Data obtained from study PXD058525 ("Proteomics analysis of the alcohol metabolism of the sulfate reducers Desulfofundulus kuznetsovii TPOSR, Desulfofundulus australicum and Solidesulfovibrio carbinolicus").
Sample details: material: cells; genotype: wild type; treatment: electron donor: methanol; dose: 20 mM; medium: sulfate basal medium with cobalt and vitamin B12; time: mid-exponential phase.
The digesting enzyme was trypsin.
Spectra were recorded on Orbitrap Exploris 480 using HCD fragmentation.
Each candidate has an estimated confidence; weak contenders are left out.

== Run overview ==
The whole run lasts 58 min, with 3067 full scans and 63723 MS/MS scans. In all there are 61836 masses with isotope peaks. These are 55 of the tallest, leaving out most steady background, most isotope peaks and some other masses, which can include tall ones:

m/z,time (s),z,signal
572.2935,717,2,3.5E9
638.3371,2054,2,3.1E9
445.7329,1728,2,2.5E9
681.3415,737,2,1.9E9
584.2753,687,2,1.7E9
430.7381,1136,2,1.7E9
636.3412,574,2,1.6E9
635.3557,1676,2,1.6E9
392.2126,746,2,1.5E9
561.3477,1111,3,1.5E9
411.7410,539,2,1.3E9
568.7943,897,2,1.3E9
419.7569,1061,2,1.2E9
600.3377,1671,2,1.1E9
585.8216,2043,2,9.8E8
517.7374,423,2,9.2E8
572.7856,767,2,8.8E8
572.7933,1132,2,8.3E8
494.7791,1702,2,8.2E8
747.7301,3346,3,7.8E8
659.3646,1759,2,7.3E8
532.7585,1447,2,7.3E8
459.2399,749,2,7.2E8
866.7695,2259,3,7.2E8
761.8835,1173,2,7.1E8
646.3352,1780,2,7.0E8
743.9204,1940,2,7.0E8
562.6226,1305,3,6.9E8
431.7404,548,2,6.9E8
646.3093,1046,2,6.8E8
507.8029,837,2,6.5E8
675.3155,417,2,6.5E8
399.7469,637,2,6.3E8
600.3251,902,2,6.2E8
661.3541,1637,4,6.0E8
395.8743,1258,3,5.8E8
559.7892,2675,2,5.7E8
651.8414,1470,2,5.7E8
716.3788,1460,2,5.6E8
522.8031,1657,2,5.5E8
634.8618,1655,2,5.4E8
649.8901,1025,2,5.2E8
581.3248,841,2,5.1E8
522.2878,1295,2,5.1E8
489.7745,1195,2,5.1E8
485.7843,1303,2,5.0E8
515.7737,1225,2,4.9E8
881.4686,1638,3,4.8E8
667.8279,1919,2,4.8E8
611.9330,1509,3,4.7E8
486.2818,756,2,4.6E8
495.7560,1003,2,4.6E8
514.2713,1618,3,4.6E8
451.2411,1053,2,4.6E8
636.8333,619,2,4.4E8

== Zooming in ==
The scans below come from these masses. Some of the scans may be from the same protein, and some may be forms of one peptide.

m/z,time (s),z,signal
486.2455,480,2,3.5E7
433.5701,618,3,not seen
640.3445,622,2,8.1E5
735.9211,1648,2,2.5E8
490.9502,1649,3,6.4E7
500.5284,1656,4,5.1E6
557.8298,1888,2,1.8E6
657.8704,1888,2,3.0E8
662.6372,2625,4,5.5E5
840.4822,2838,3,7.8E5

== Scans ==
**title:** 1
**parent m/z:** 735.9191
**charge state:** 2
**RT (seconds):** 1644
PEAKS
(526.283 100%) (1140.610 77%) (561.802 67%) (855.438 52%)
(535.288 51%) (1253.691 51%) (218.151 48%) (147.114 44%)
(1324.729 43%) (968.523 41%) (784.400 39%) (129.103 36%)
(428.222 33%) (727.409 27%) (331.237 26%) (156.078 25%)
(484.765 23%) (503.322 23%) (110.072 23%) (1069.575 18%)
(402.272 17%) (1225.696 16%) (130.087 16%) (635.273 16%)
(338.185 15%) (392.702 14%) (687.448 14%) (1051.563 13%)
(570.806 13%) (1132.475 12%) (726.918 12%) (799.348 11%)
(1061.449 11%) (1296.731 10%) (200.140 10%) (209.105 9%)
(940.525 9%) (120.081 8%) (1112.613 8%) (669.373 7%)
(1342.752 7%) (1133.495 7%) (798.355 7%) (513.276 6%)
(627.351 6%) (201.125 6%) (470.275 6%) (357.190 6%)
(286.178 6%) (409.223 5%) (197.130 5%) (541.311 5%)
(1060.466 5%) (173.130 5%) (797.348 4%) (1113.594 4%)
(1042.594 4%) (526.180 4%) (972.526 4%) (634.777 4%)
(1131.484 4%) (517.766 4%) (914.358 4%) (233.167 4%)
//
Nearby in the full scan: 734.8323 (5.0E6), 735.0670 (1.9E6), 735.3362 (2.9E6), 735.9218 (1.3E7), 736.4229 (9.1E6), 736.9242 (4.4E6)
Matched peaks:
  147.114 y(1)+
  218.151 y(2)+
  331.237 y(3)+
  402.272 y(4)+
  503.322 y(5)+
  687.448 y(7)+
  357.190 b(3)+
  470.275 b(4)+
  541.311 b(5)+
  669.373 b(6)+
  784.400 b(7)+
  392.702 b(7)++
  855.438 b(8)+
  428.222 b(8)++
  968.523 b(9)+
  484.765 b(9)++
  1069.575 b(10)+
  535.288 b(10)++
  1140.610 b(11)+
  570.806 b(11)++
  1253.691 b(12)+
  627.351 b(12)++
  1324.729 b(13)+
  129.103 y(1)-H2O+
  130.087 y(1)-NH3+
  200.140 y(2)-H2O+
  201.125 y(2)-NH3+
  1225.696 y(12)-H2O+
  1296.731 y(13)-H2O+
  1051.563 b(10)-H2O+
  526.283 b(10)-H2O++
  561.802 b(11)-H2O++
  940.525 a(9)+
  1112.613 a(11)+
  726.918 prec-H2O++
  727.409 prec-NH3++
  286.178 int AIT
Suggested sequence: RAELAQDAITALAK - very strong, 99%

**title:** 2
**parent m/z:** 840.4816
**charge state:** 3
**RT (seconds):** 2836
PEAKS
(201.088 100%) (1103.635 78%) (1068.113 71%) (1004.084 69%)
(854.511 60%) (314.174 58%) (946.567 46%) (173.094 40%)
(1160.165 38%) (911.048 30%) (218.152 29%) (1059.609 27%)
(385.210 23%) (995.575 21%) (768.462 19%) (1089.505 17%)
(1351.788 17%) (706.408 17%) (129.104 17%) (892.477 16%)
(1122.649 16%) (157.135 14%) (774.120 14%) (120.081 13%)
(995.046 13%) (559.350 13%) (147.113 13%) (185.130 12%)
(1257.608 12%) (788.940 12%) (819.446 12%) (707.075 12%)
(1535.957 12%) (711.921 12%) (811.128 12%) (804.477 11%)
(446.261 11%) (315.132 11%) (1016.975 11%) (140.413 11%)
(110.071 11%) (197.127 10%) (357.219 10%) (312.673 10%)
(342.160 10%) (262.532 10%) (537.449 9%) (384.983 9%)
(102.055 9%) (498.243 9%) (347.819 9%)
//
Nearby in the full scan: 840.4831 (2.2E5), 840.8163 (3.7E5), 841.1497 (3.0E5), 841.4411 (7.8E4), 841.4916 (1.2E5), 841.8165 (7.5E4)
Matched peaks:
  147.113 y(1)+
  218.152 y(2)+
  446.261 y(4)+
  559.350 y(5)+
  1122.649 y(10)+
  1351.788 y(12)+
  711.921 y(13)++
  768.462 y(14)++
  854.511 y(16)++
  911.048 y(17)++
  946.567 y(18)++
  1004.084 y(19)++
  1068.113 y(20)++
  1103.635 y(21)++
  1160.165 y(22)++
  201.088 b(2)+
  314.174 b(3)+
  385.210 b(4)+
  129.104 y(1)-H2O+
  995.575 y(19)-NH3++
  1059.609 y(20)-NH3++
  173.094 a(2)+
  157.135 int LA-CO
  185.130 int LA
  315.132 int AQD
  102.055 immonium E
  110.071 immonium H
Suggested sequence: AELAQDAITALAKTHEALILLDAK - very strong, 99%

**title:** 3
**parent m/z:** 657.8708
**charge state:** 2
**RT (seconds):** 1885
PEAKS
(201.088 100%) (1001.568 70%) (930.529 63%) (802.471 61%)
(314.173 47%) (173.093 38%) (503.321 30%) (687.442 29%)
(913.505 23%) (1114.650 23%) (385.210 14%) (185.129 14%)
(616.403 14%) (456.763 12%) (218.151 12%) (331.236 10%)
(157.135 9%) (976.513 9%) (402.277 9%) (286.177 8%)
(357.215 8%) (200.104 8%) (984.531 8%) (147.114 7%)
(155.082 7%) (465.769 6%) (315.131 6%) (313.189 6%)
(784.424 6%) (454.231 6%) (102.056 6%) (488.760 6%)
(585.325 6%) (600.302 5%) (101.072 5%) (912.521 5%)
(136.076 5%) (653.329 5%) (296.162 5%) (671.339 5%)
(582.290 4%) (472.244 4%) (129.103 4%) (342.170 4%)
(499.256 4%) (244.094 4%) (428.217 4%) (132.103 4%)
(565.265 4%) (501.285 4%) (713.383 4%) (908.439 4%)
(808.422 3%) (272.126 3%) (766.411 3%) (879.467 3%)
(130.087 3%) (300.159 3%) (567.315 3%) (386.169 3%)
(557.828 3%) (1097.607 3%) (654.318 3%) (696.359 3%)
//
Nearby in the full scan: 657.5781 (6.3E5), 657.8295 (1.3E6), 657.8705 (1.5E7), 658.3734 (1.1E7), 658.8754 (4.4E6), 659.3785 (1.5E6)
Against scan 1, the neutral mass is about 156.10 Da lighter. The peaks in common include that scan's y(1)+, y(2)+, y(3)+, y(4)+, y(5)+ and y(7)+. Shifted by that mass: scan 1's b(3)+ to 201.088 (b(2)+ here), b(4)+ to 314.173 (b(3)+ here), b(5)+ to 385.210 (b(4)+ here).
Matched peaks:
  147.114 y(1)+
  218.151 y(2)+
  331.236 y(3)+
  402.277 y(4)+
  503.321 y(5)+
  616.403 y(6)+
  687.442 y(7)+
  802.471 y(8)+
  930.529 y(9)+
  465.769 y(9)++
  1001.568 y(10)+
  501.285 y(10)++
  1114.650 y(11)+
  557.828 y(11)++
  201.088 b(2)+
  314.173 b(3)+
  385.210 b(4)+
  129.103 y(1)-H2O+
  130.087 y(1)-NH3+
  912.521 y(9)-H2O+
  913.505 y(9)-NH3+
  456.763 y(9)-H2O++
  296.162 b(3)-H2O+
  173.093 a(2)+
  286.177 a(3)+
  357.215 a(4)+
  157.135 int LA-CO
  185.129 int LA
  200.104 int AQ
  244.094 int QD
  300.159 int DAI
  313.189 int LAQ
  315.131 int AQD
  386.169 int AQDA
  428.217 int LAQD
  101.072 immonium Q
  102.056 immonium E
Suggested sequence: AELAQDAITALAK - very strong, 99%

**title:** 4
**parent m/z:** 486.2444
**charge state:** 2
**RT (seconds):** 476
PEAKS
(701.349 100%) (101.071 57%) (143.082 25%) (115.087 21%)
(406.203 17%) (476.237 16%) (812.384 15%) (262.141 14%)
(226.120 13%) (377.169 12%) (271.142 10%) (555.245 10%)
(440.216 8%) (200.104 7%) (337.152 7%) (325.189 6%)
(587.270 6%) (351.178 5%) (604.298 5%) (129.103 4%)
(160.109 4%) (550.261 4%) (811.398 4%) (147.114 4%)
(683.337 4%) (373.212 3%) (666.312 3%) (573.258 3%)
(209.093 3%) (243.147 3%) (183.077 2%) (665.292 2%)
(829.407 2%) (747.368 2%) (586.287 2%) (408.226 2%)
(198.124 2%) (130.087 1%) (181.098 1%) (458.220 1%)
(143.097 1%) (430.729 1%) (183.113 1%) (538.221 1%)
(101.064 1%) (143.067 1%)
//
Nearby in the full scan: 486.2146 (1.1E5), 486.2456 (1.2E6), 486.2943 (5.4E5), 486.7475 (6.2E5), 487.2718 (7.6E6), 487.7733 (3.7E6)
Matched peaks:
  147.114 y(1)+
  262.141 y(2)+
  377.169 y(3)+
  476.237 y(4)+
  604.298 y(5)+
  701.349 y(6)+
  351.178 y(6)++
  829.407 y(7)+
  143.082 b(2)+
  271.142 b(3)+
  129.103 y(1)-H2O+
  130.087 y(1)-NH3+
  586.287 y(5)-H2O+
  587.270 y(5)-NH3+
  683.337 y(6)-H2O+
  811.398 y(7)-H2O+
  812.384 y(7)-NH3+
  406.203 y(7)-H2O++
  115.087 a(2)+
  243.147 a(3)+
  198.124 int QP-CO
  200.104 int AQ
  226.120 int QP
  325.189 int PQV
  440.216 int PQVD
  555.245 int PQVDD
  101.071 immonium Q
Suggested sequence: AAQPQVDDK - very strong, 99%

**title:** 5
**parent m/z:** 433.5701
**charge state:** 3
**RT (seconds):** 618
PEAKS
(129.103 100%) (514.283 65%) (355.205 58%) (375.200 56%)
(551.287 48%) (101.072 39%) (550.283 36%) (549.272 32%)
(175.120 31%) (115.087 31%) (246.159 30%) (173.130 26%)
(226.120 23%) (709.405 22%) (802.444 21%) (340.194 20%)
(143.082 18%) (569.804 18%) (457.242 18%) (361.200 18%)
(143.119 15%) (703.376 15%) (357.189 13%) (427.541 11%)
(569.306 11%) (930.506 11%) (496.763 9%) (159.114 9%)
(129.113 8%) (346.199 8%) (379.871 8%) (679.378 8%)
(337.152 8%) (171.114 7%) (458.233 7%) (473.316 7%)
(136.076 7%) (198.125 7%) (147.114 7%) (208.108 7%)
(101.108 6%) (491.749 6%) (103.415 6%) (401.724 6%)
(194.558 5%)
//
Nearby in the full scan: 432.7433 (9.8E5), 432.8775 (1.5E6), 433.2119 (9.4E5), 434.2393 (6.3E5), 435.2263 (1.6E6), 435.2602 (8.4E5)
Matched peaks:
  175.120 y(1)+
  246.159 y(2)+
  473.316 y(4)+
  703.376 y(6)+
  802.444 y(7)+
  401.724 y(7)++
  930.506 y(8)+
  514.283 y(9)++
  143.082 b(2)+
  457.242 y(8)-NH3++
  569.306 y(10)-H2O++
  569.804 y(10)-NH3++
  115.087 a(2)+
  101.072 immonium Q
  101.108 immonium K
  129.113 immonium R
Suggested sequence: AAQPQVDDKVAR selected as M+1 - very strong, 99%

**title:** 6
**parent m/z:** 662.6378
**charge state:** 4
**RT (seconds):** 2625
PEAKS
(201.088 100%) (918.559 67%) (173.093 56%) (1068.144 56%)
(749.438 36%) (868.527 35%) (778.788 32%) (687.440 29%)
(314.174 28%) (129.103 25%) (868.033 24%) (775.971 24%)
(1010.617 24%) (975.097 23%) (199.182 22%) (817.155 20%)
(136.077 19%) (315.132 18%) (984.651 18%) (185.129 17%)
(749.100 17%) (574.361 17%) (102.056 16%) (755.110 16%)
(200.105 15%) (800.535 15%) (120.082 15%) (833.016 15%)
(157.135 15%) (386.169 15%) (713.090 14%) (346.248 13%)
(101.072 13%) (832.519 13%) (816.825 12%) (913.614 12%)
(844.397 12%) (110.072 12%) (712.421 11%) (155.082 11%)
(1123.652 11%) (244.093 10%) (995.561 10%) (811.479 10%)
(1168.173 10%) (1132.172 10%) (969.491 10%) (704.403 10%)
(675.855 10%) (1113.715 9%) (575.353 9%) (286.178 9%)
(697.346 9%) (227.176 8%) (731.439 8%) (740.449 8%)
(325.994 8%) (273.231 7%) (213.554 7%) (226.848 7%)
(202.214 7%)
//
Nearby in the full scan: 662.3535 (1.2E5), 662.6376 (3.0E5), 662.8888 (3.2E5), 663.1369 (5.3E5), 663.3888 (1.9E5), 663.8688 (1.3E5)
Against scan 2, the neutral mass is about 128.10 Da heavier. Recurring here: scan 2's b(2)+ and b(3)+. Shifted by that mass, divided by the ion's charge: scan 2's y(2)+ to 346.248 (y(3)+ here), y(4)+ to 574.361 (y(5)+ here), y(5)+ to 687.440 (y(6)+ here), y(13)++ to 775.971 (y(14)++ here), y(14)++ to 832.519 (y(15)++ here).
Matched peaks:
  346.248 y(3)+
  574.361 y(5)+
  687.440 y(6)+
  800.535 y(7)+
  913.614 y(8)+
  984.651 y(9)+
  740.449 y(13)++
  775.971 y(14)++
  832.519 y(15)++
  868.033 y(16)++
  918.559 y(17)++
  975.097 y(18)++
  1010.617 y(19)++
  1068.144 y(20)++
  712.421 y(20)+++
  1132.172 y(21)++
  755.110 y(21)+++
  778.788 y(22)+++
  201.088 b(2)+
  314.174 b(3)+
  129.103 y(1)-H2O+
  731.439 y(13)-H2O++
  1123.652 y(21)-NH3++
  173.093 a(2)+
  286.178 a(3)+
  157.135 int LA-CO
  185.129 int LA
  199.182 int LI-CO
  200.105 int AQ
  227.176 int LI
  244.093 int QD
  315.132 int AQD
  386.169 int AQDA
  101.072 immonium Q
  102.056 immonium E
  110.072 immonium H
  833.016 y(15)++ iso1
  868.527 y(16)++ iso1
Suggested sequence: AELAQDAITALAKTHEALILLDAKK - very strong, 99%

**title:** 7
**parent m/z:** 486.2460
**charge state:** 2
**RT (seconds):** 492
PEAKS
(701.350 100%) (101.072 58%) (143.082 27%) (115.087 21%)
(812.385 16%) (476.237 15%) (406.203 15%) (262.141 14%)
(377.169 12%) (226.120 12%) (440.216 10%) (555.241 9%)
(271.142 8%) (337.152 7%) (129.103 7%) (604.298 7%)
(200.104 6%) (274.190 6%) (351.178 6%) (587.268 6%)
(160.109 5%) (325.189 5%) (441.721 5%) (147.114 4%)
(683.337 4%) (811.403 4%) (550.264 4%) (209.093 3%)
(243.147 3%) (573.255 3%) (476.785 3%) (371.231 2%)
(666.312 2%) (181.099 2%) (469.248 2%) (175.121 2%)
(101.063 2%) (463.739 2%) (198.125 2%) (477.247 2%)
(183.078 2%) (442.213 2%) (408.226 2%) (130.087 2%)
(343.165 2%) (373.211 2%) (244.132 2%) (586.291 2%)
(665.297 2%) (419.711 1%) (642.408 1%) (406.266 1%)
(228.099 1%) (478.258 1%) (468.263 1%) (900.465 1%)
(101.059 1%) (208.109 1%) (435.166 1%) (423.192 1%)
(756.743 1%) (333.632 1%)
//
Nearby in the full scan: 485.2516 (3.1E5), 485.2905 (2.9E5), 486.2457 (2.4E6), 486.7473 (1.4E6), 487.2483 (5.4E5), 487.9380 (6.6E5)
Same precursor as scan 4 and at about the same time. Shared peaks include scan 4's b(3)+, y(1)+, y(2)+, y(3)+, y(4)+, y(5)+, y(6)+ and y(6)++.
Matched peaks:
  147.114 y(1)+
  262.141 y(2)+
  377.169 y(3)+
  476.237 y(4)+
  604.298 y(5)+
  701.350 y(6)+
  351.178 y(6)++
  143.082 b(2)+
  271.142 b(3)+
  129.103 y(1)-H2O+
  130.087 y(1)-NH3+
  244.132 y(2)-H2O+
  586.291 y(5)-H2O+
  587.268 y(5)-NH3+
  683.337 y(6)-H2O+
  811.403 y(7)-H2O+
  812.385 y(7)-NH3+
  406.203 y(7)-H2O++
  441.721 y(8)-H2O++
  442.213 y(8)-NH3++
  115.087 a(2)+
  243.147 a(3)+
  198.125 int QP-CO
  200.104 int AQ
  226.120 int QP
  325.189 int PQV
  343.165 int QVD
  440.216 int PQVD
  555.241 int PQVDD
  101.072 immonium Q
Suggested sequence: AAQPQVDDK - very strong, 99%

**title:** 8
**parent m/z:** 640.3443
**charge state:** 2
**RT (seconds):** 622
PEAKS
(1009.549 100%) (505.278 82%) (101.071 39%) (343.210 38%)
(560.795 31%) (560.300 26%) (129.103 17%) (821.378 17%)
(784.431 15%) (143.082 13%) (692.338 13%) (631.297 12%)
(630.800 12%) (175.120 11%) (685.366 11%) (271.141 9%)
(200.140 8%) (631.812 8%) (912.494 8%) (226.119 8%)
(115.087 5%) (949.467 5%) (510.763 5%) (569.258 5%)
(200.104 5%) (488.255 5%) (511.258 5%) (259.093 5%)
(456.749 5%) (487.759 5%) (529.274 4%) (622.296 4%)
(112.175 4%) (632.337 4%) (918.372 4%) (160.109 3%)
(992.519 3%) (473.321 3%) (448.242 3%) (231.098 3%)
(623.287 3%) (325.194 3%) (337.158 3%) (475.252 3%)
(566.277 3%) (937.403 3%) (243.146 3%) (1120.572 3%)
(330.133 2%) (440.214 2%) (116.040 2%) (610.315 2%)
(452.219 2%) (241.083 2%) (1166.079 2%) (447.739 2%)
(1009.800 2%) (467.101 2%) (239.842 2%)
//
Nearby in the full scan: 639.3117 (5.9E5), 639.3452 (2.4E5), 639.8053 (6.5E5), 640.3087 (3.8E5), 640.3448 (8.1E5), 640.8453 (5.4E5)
Relative to scan 7, the neutral mass is about 308.20 Da heavier. The peaks in common include scan 7's b(2)+ and b(3)+. Moved by the same mass, divided by the ion's charge: that scan's y(3)+ to 685.366 (y(6)+ here), y(4)+ to 784.431 (y(7)+ here), y(5)+ to 912.494 (y(8)+ here), y(6)+ to 1009.549 (y(9)+ here), y(6)++ to 505.278 (y(9)++ here).
Matched peaks:
  175.120 y(1)+
  473.321 y(4)+
  685.366 y(6)+
  784.431 y(7)+
  912.494 y(8)+
  456.749 y(8)++
  1009.549 y(9)+
  505.278 y(9)++
  143.082 b(2)+
  271.141 b(3)+
  692.338 b(7)+
  448.242 y(8)-NH3++
  992.519 y(9)-NH3+
  1120.572 y(10)-NH3+
  560.300 y(10)-H2O++
  560.795 y(10)-NH3++
  115.087 a(2)+
  243.146 a(3)+
  200.104 int AQ
  226.119 int QP
  440.214 int VD(-h2o)DK
  101.071 immonium Q
Suggested sequence: AAQPQVD(-h2o)DKVAR - moderate, 70%; else AAQPQVDD(-h2o)KVAR - very weak, 20%

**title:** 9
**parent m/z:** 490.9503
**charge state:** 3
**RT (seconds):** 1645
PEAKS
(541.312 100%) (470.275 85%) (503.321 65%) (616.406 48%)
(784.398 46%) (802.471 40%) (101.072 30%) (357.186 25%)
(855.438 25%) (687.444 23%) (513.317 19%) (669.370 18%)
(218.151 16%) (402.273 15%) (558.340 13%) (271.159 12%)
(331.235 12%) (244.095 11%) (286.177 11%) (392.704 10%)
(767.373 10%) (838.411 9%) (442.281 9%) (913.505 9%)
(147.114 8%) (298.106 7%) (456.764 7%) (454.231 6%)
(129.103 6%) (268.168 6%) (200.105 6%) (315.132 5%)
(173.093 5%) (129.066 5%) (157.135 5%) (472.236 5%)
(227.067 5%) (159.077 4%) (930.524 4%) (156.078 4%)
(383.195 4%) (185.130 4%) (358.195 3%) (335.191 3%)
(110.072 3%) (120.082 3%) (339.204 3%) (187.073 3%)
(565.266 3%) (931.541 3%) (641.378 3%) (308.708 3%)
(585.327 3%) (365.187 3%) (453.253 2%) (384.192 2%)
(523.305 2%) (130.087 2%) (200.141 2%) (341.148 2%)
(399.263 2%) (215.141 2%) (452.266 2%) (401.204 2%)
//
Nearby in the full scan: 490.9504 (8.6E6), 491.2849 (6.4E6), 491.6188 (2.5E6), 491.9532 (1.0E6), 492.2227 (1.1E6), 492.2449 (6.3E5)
The same neutral mass as scan 1, in a different charge state and at about the same time. The peaks in common include that scan's b(7)++, b(8)+, y(1)+, y(2)+, y(3)+, y(4)+, y(5)+ and y(7)+.
Matched peaks:
  147.114 y(1)+
  218.151 y(2)+
  331.235 y(3)+
  402.273 y(4)+
  503.321 y(5)+
  616.406 y(6)+
  308.708 y(6)++
  687.444 y(7)+
  802.471 y(8)+
  930.524 y(9)+
  357.186 b(3)+
  470.275 b(4)+
  541.312 b(5)+
  271.159 b(5)++
  669.370 b(6)+
  335.191 b(6)++
  784.398 b(7)+
  392.704 b(7)++
  855.438 b(8)+
  129.103 y(1)-H2O+
  130.087 y(1)-NH3+
  200.141 y(2)-H2O+
  913.505 y(9)-NH3+
  456.764 y(9)-H2O++
  452.266 b(4)-H2O+
  453.253 b(4)-NH3+
  523.305 b(5)-H2O+
  767.373 b(7)-NH3+
  384.192 b(7)-NH3++
  838.411 b(8)-NH3+
  442.281 a(4)+
  513.317 a(5)+
  641.378 a(6)+
  157.135 int LA-CO
  159.077 int DA-CO
  173.093 int TA
  185.130 int LA
  187.073 int DA
  200.105 int AQ
  215.141 int IT
  244.095 int QD
  268.168 int AIT-H2O
  286.177 int AIT
  315.132 int AQD
  399.263 int ITAL
  401.204 int DAIT
  101.072 immonium Q
Suggested sequence: RAELAQDAITALAK - very strong, 99%

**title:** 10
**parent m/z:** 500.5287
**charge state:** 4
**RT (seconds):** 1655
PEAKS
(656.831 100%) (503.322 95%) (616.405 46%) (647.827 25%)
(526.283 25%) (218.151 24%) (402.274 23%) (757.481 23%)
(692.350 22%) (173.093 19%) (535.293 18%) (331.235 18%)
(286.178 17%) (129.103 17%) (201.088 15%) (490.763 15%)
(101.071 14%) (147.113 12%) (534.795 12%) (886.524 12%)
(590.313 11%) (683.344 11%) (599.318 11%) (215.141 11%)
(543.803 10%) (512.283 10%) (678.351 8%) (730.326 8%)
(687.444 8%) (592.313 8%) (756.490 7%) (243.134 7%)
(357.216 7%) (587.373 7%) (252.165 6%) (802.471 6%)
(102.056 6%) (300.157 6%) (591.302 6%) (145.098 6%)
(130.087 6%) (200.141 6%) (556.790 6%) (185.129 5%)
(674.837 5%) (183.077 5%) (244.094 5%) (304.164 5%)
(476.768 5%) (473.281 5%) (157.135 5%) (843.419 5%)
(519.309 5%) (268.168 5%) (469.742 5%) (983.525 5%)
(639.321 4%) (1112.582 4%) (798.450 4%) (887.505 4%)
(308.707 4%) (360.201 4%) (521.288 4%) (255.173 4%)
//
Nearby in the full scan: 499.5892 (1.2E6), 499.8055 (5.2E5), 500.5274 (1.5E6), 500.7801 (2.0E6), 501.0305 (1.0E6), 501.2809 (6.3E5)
Compared with scan 9, this peptide measures about 528.26 Da heavier. Recurring here: that scan's y(2)+, y(3)+, y(4)+, y(5)+, y(6)+, y(6)++, y(7)+ and y(8)+. Moved by the same mass, divided by the ion's charge: scan 9's b(5)++ to 535.293 (b(10)++ here), b(6)++ to 599.318 (b(11)++ here), b(7)++ to 656.831 (b(12)++ here).
Matched peaks:
  147.113 y(1)+
  218.151 y(2)+
  331.235 y(3)+
  402.274 y(4)+
  503.322 y(5)+
  252.165 y(5)++
  616.405 y(6)+
  308.707 y(6)++
  687.444 y(7)+
  802.471 y(8)+
  201.088 b(2)+
  535.293 b(10)++
  599.318 b(11)++
  656.831 b(12)++
  692.350 b(13)++
  129.103 y(1)-H2O+
  130.087 y(1)-NH3+
  200.141 y(2)-H2O+
  183.077 b(2)-H2O+
  490.763 b(9)-H2O++
  526.283 b(10)-H2O++
  590.313 b(11)-H2O++
  647.827 b(12)-H2O++
  683.344 b(13)-H2O++
  102.056 a(1)+
  173.093 a(2)+
  157.135 int LA-CO
  185.129 int LA
  215.141 int IT
  243.134 int EL
  244.094 int QD
  268.168 int AIT-H2O
  286.178 int AIT
  300.157 int DAI
  357.216 int AITA
  101.071 immonium Q
Suggested sequence: EAAEKRAELAQDAITALAK - very strong, 99%

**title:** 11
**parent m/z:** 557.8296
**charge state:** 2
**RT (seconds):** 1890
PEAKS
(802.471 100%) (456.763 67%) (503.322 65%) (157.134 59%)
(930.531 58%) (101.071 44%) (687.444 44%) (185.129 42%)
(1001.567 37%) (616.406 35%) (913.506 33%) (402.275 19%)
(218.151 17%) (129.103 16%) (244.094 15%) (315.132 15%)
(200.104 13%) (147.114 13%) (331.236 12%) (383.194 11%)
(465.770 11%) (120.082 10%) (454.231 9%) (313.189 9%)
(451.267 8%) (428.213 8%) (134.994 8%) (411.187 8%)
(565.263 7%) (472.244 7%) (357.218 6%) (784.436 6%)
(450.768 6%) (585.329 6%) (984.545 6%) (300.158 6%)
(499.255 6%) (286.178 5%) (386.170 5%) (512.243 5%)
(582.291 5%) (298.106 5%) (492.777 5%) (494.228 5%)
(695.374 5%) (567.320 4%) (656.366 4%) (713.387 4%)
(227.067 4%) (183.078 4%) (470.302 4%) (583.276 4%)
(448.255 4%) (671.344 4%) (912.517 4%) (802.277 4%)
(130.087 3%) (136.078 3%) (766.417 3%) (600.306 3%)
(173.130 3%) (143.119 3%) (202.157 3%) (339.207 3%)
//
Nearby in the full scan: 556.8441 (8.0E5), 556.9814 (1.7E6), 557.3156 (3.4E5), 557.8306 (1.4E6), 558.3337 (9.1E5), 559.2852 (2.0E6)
Relative to scan 3, the neutral mass is about 200.08 Da lighter. The two peak together, so the shorter may have broken off the longer in the ion source. Recurring here: scan 3's y(4)+, y(5)+, y(6)+, y(7)+, y(8)+, y(9)+, y(9)++ and y(10)+. Moved by the same mass: that scan's b(4)+ to 185.129 (b(2)+ here).
Matched peaks:
  147.114 y(1)+
  218.151 y(2)+
  331.236 y(3)+
  402.275 y(4)+
  503.322 y(5)+
  616.406 y(6)+
  687.444 y(7)+
  802.471 y(8)+
  930.531 y(9)+
  465.770 y(9)++
  1001.567 y(10)+
  185.129 b(2)+
  313.189 b(3)+
  428.213 b(4)+
  499.255 b(5)+
  713.387 b(7)+
  129.103 y(1)-H2O+
  130.087 y(1)-NH3+
  912.517 y(9)-H2O+
  913.506 y(9)-NH3+
  456.763 y(9)-H2O++
  984.545 y(10)-NH3+
  492.777 y(10)-NH3++
  411.187 b(4)-NH3+
  695.374 b(7)-H2O+
  766.417 b(8)-H2O+
  157.134 a(2)+
  200.104 int AQ
  244.094 int QD
  286.178 int AIT
  300.158 int DAI
  315.132 int AQD
  357.218 int AITA
  386.170 int AQDA
  101.071 immonium Q
Suggested sequence: LAQDAITALAK - very strong, 99%

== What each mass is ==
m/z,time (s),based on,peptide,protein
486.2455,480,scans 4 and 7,AAQPQVDDK,Heat resistance protein YfdX1 (A0A4P6HIE6)
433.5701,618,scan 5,AAQPQVDDKVAR selected as M+1,Heat resistance protein YfdX1 (A0A4P6HIE6)
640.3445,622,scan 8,AAQPQVD(-h2o)DKVAR (site uncertain),Heat resistance protein YfdX1 (A0A4P6HIE6)
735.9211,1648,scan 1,RAELAQDAITALAK,Heat resistance protein YfdX1 (A0A4P6HIE6)
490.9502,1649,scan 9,RAELAQDAITALAK,Heat resistance protein YfdX1 (A0A4P6HIE6)
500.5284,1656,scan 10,EAAEKRAELAQDAITALAK,Heat resistance protein YfdX1 (A0A4P6HIE6)
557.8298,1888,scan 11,LAQDAITALAK,Heat resistance protein YfdX1 (A0A4P6HIE6)
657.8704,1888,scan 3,AELAQDAITALAK,Heat resistance protein YfdX1 (A0A4P6HIE6)
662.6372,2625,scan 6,AELAQDAITALAKTHEALILLDAKK,Heat resistance protein YfdX1 (A0A4P6HIE6)
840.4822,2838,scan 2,AELAQDAITALAKTHEALILLDAK,Heat resistance protein YfdX1 (A0A4P6HIE6)

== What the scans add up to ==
- Scans 1, 2, 3, 4, 5, 6, 7, 8, 9, 10 and 11: 8 peptides of Heat resistance protein YfdX1 (C3Y92_06055, A0A4P6HIE6, Solidesulfovibrio carbinolicus). These scans cover residues 46-88 of its 304 residues.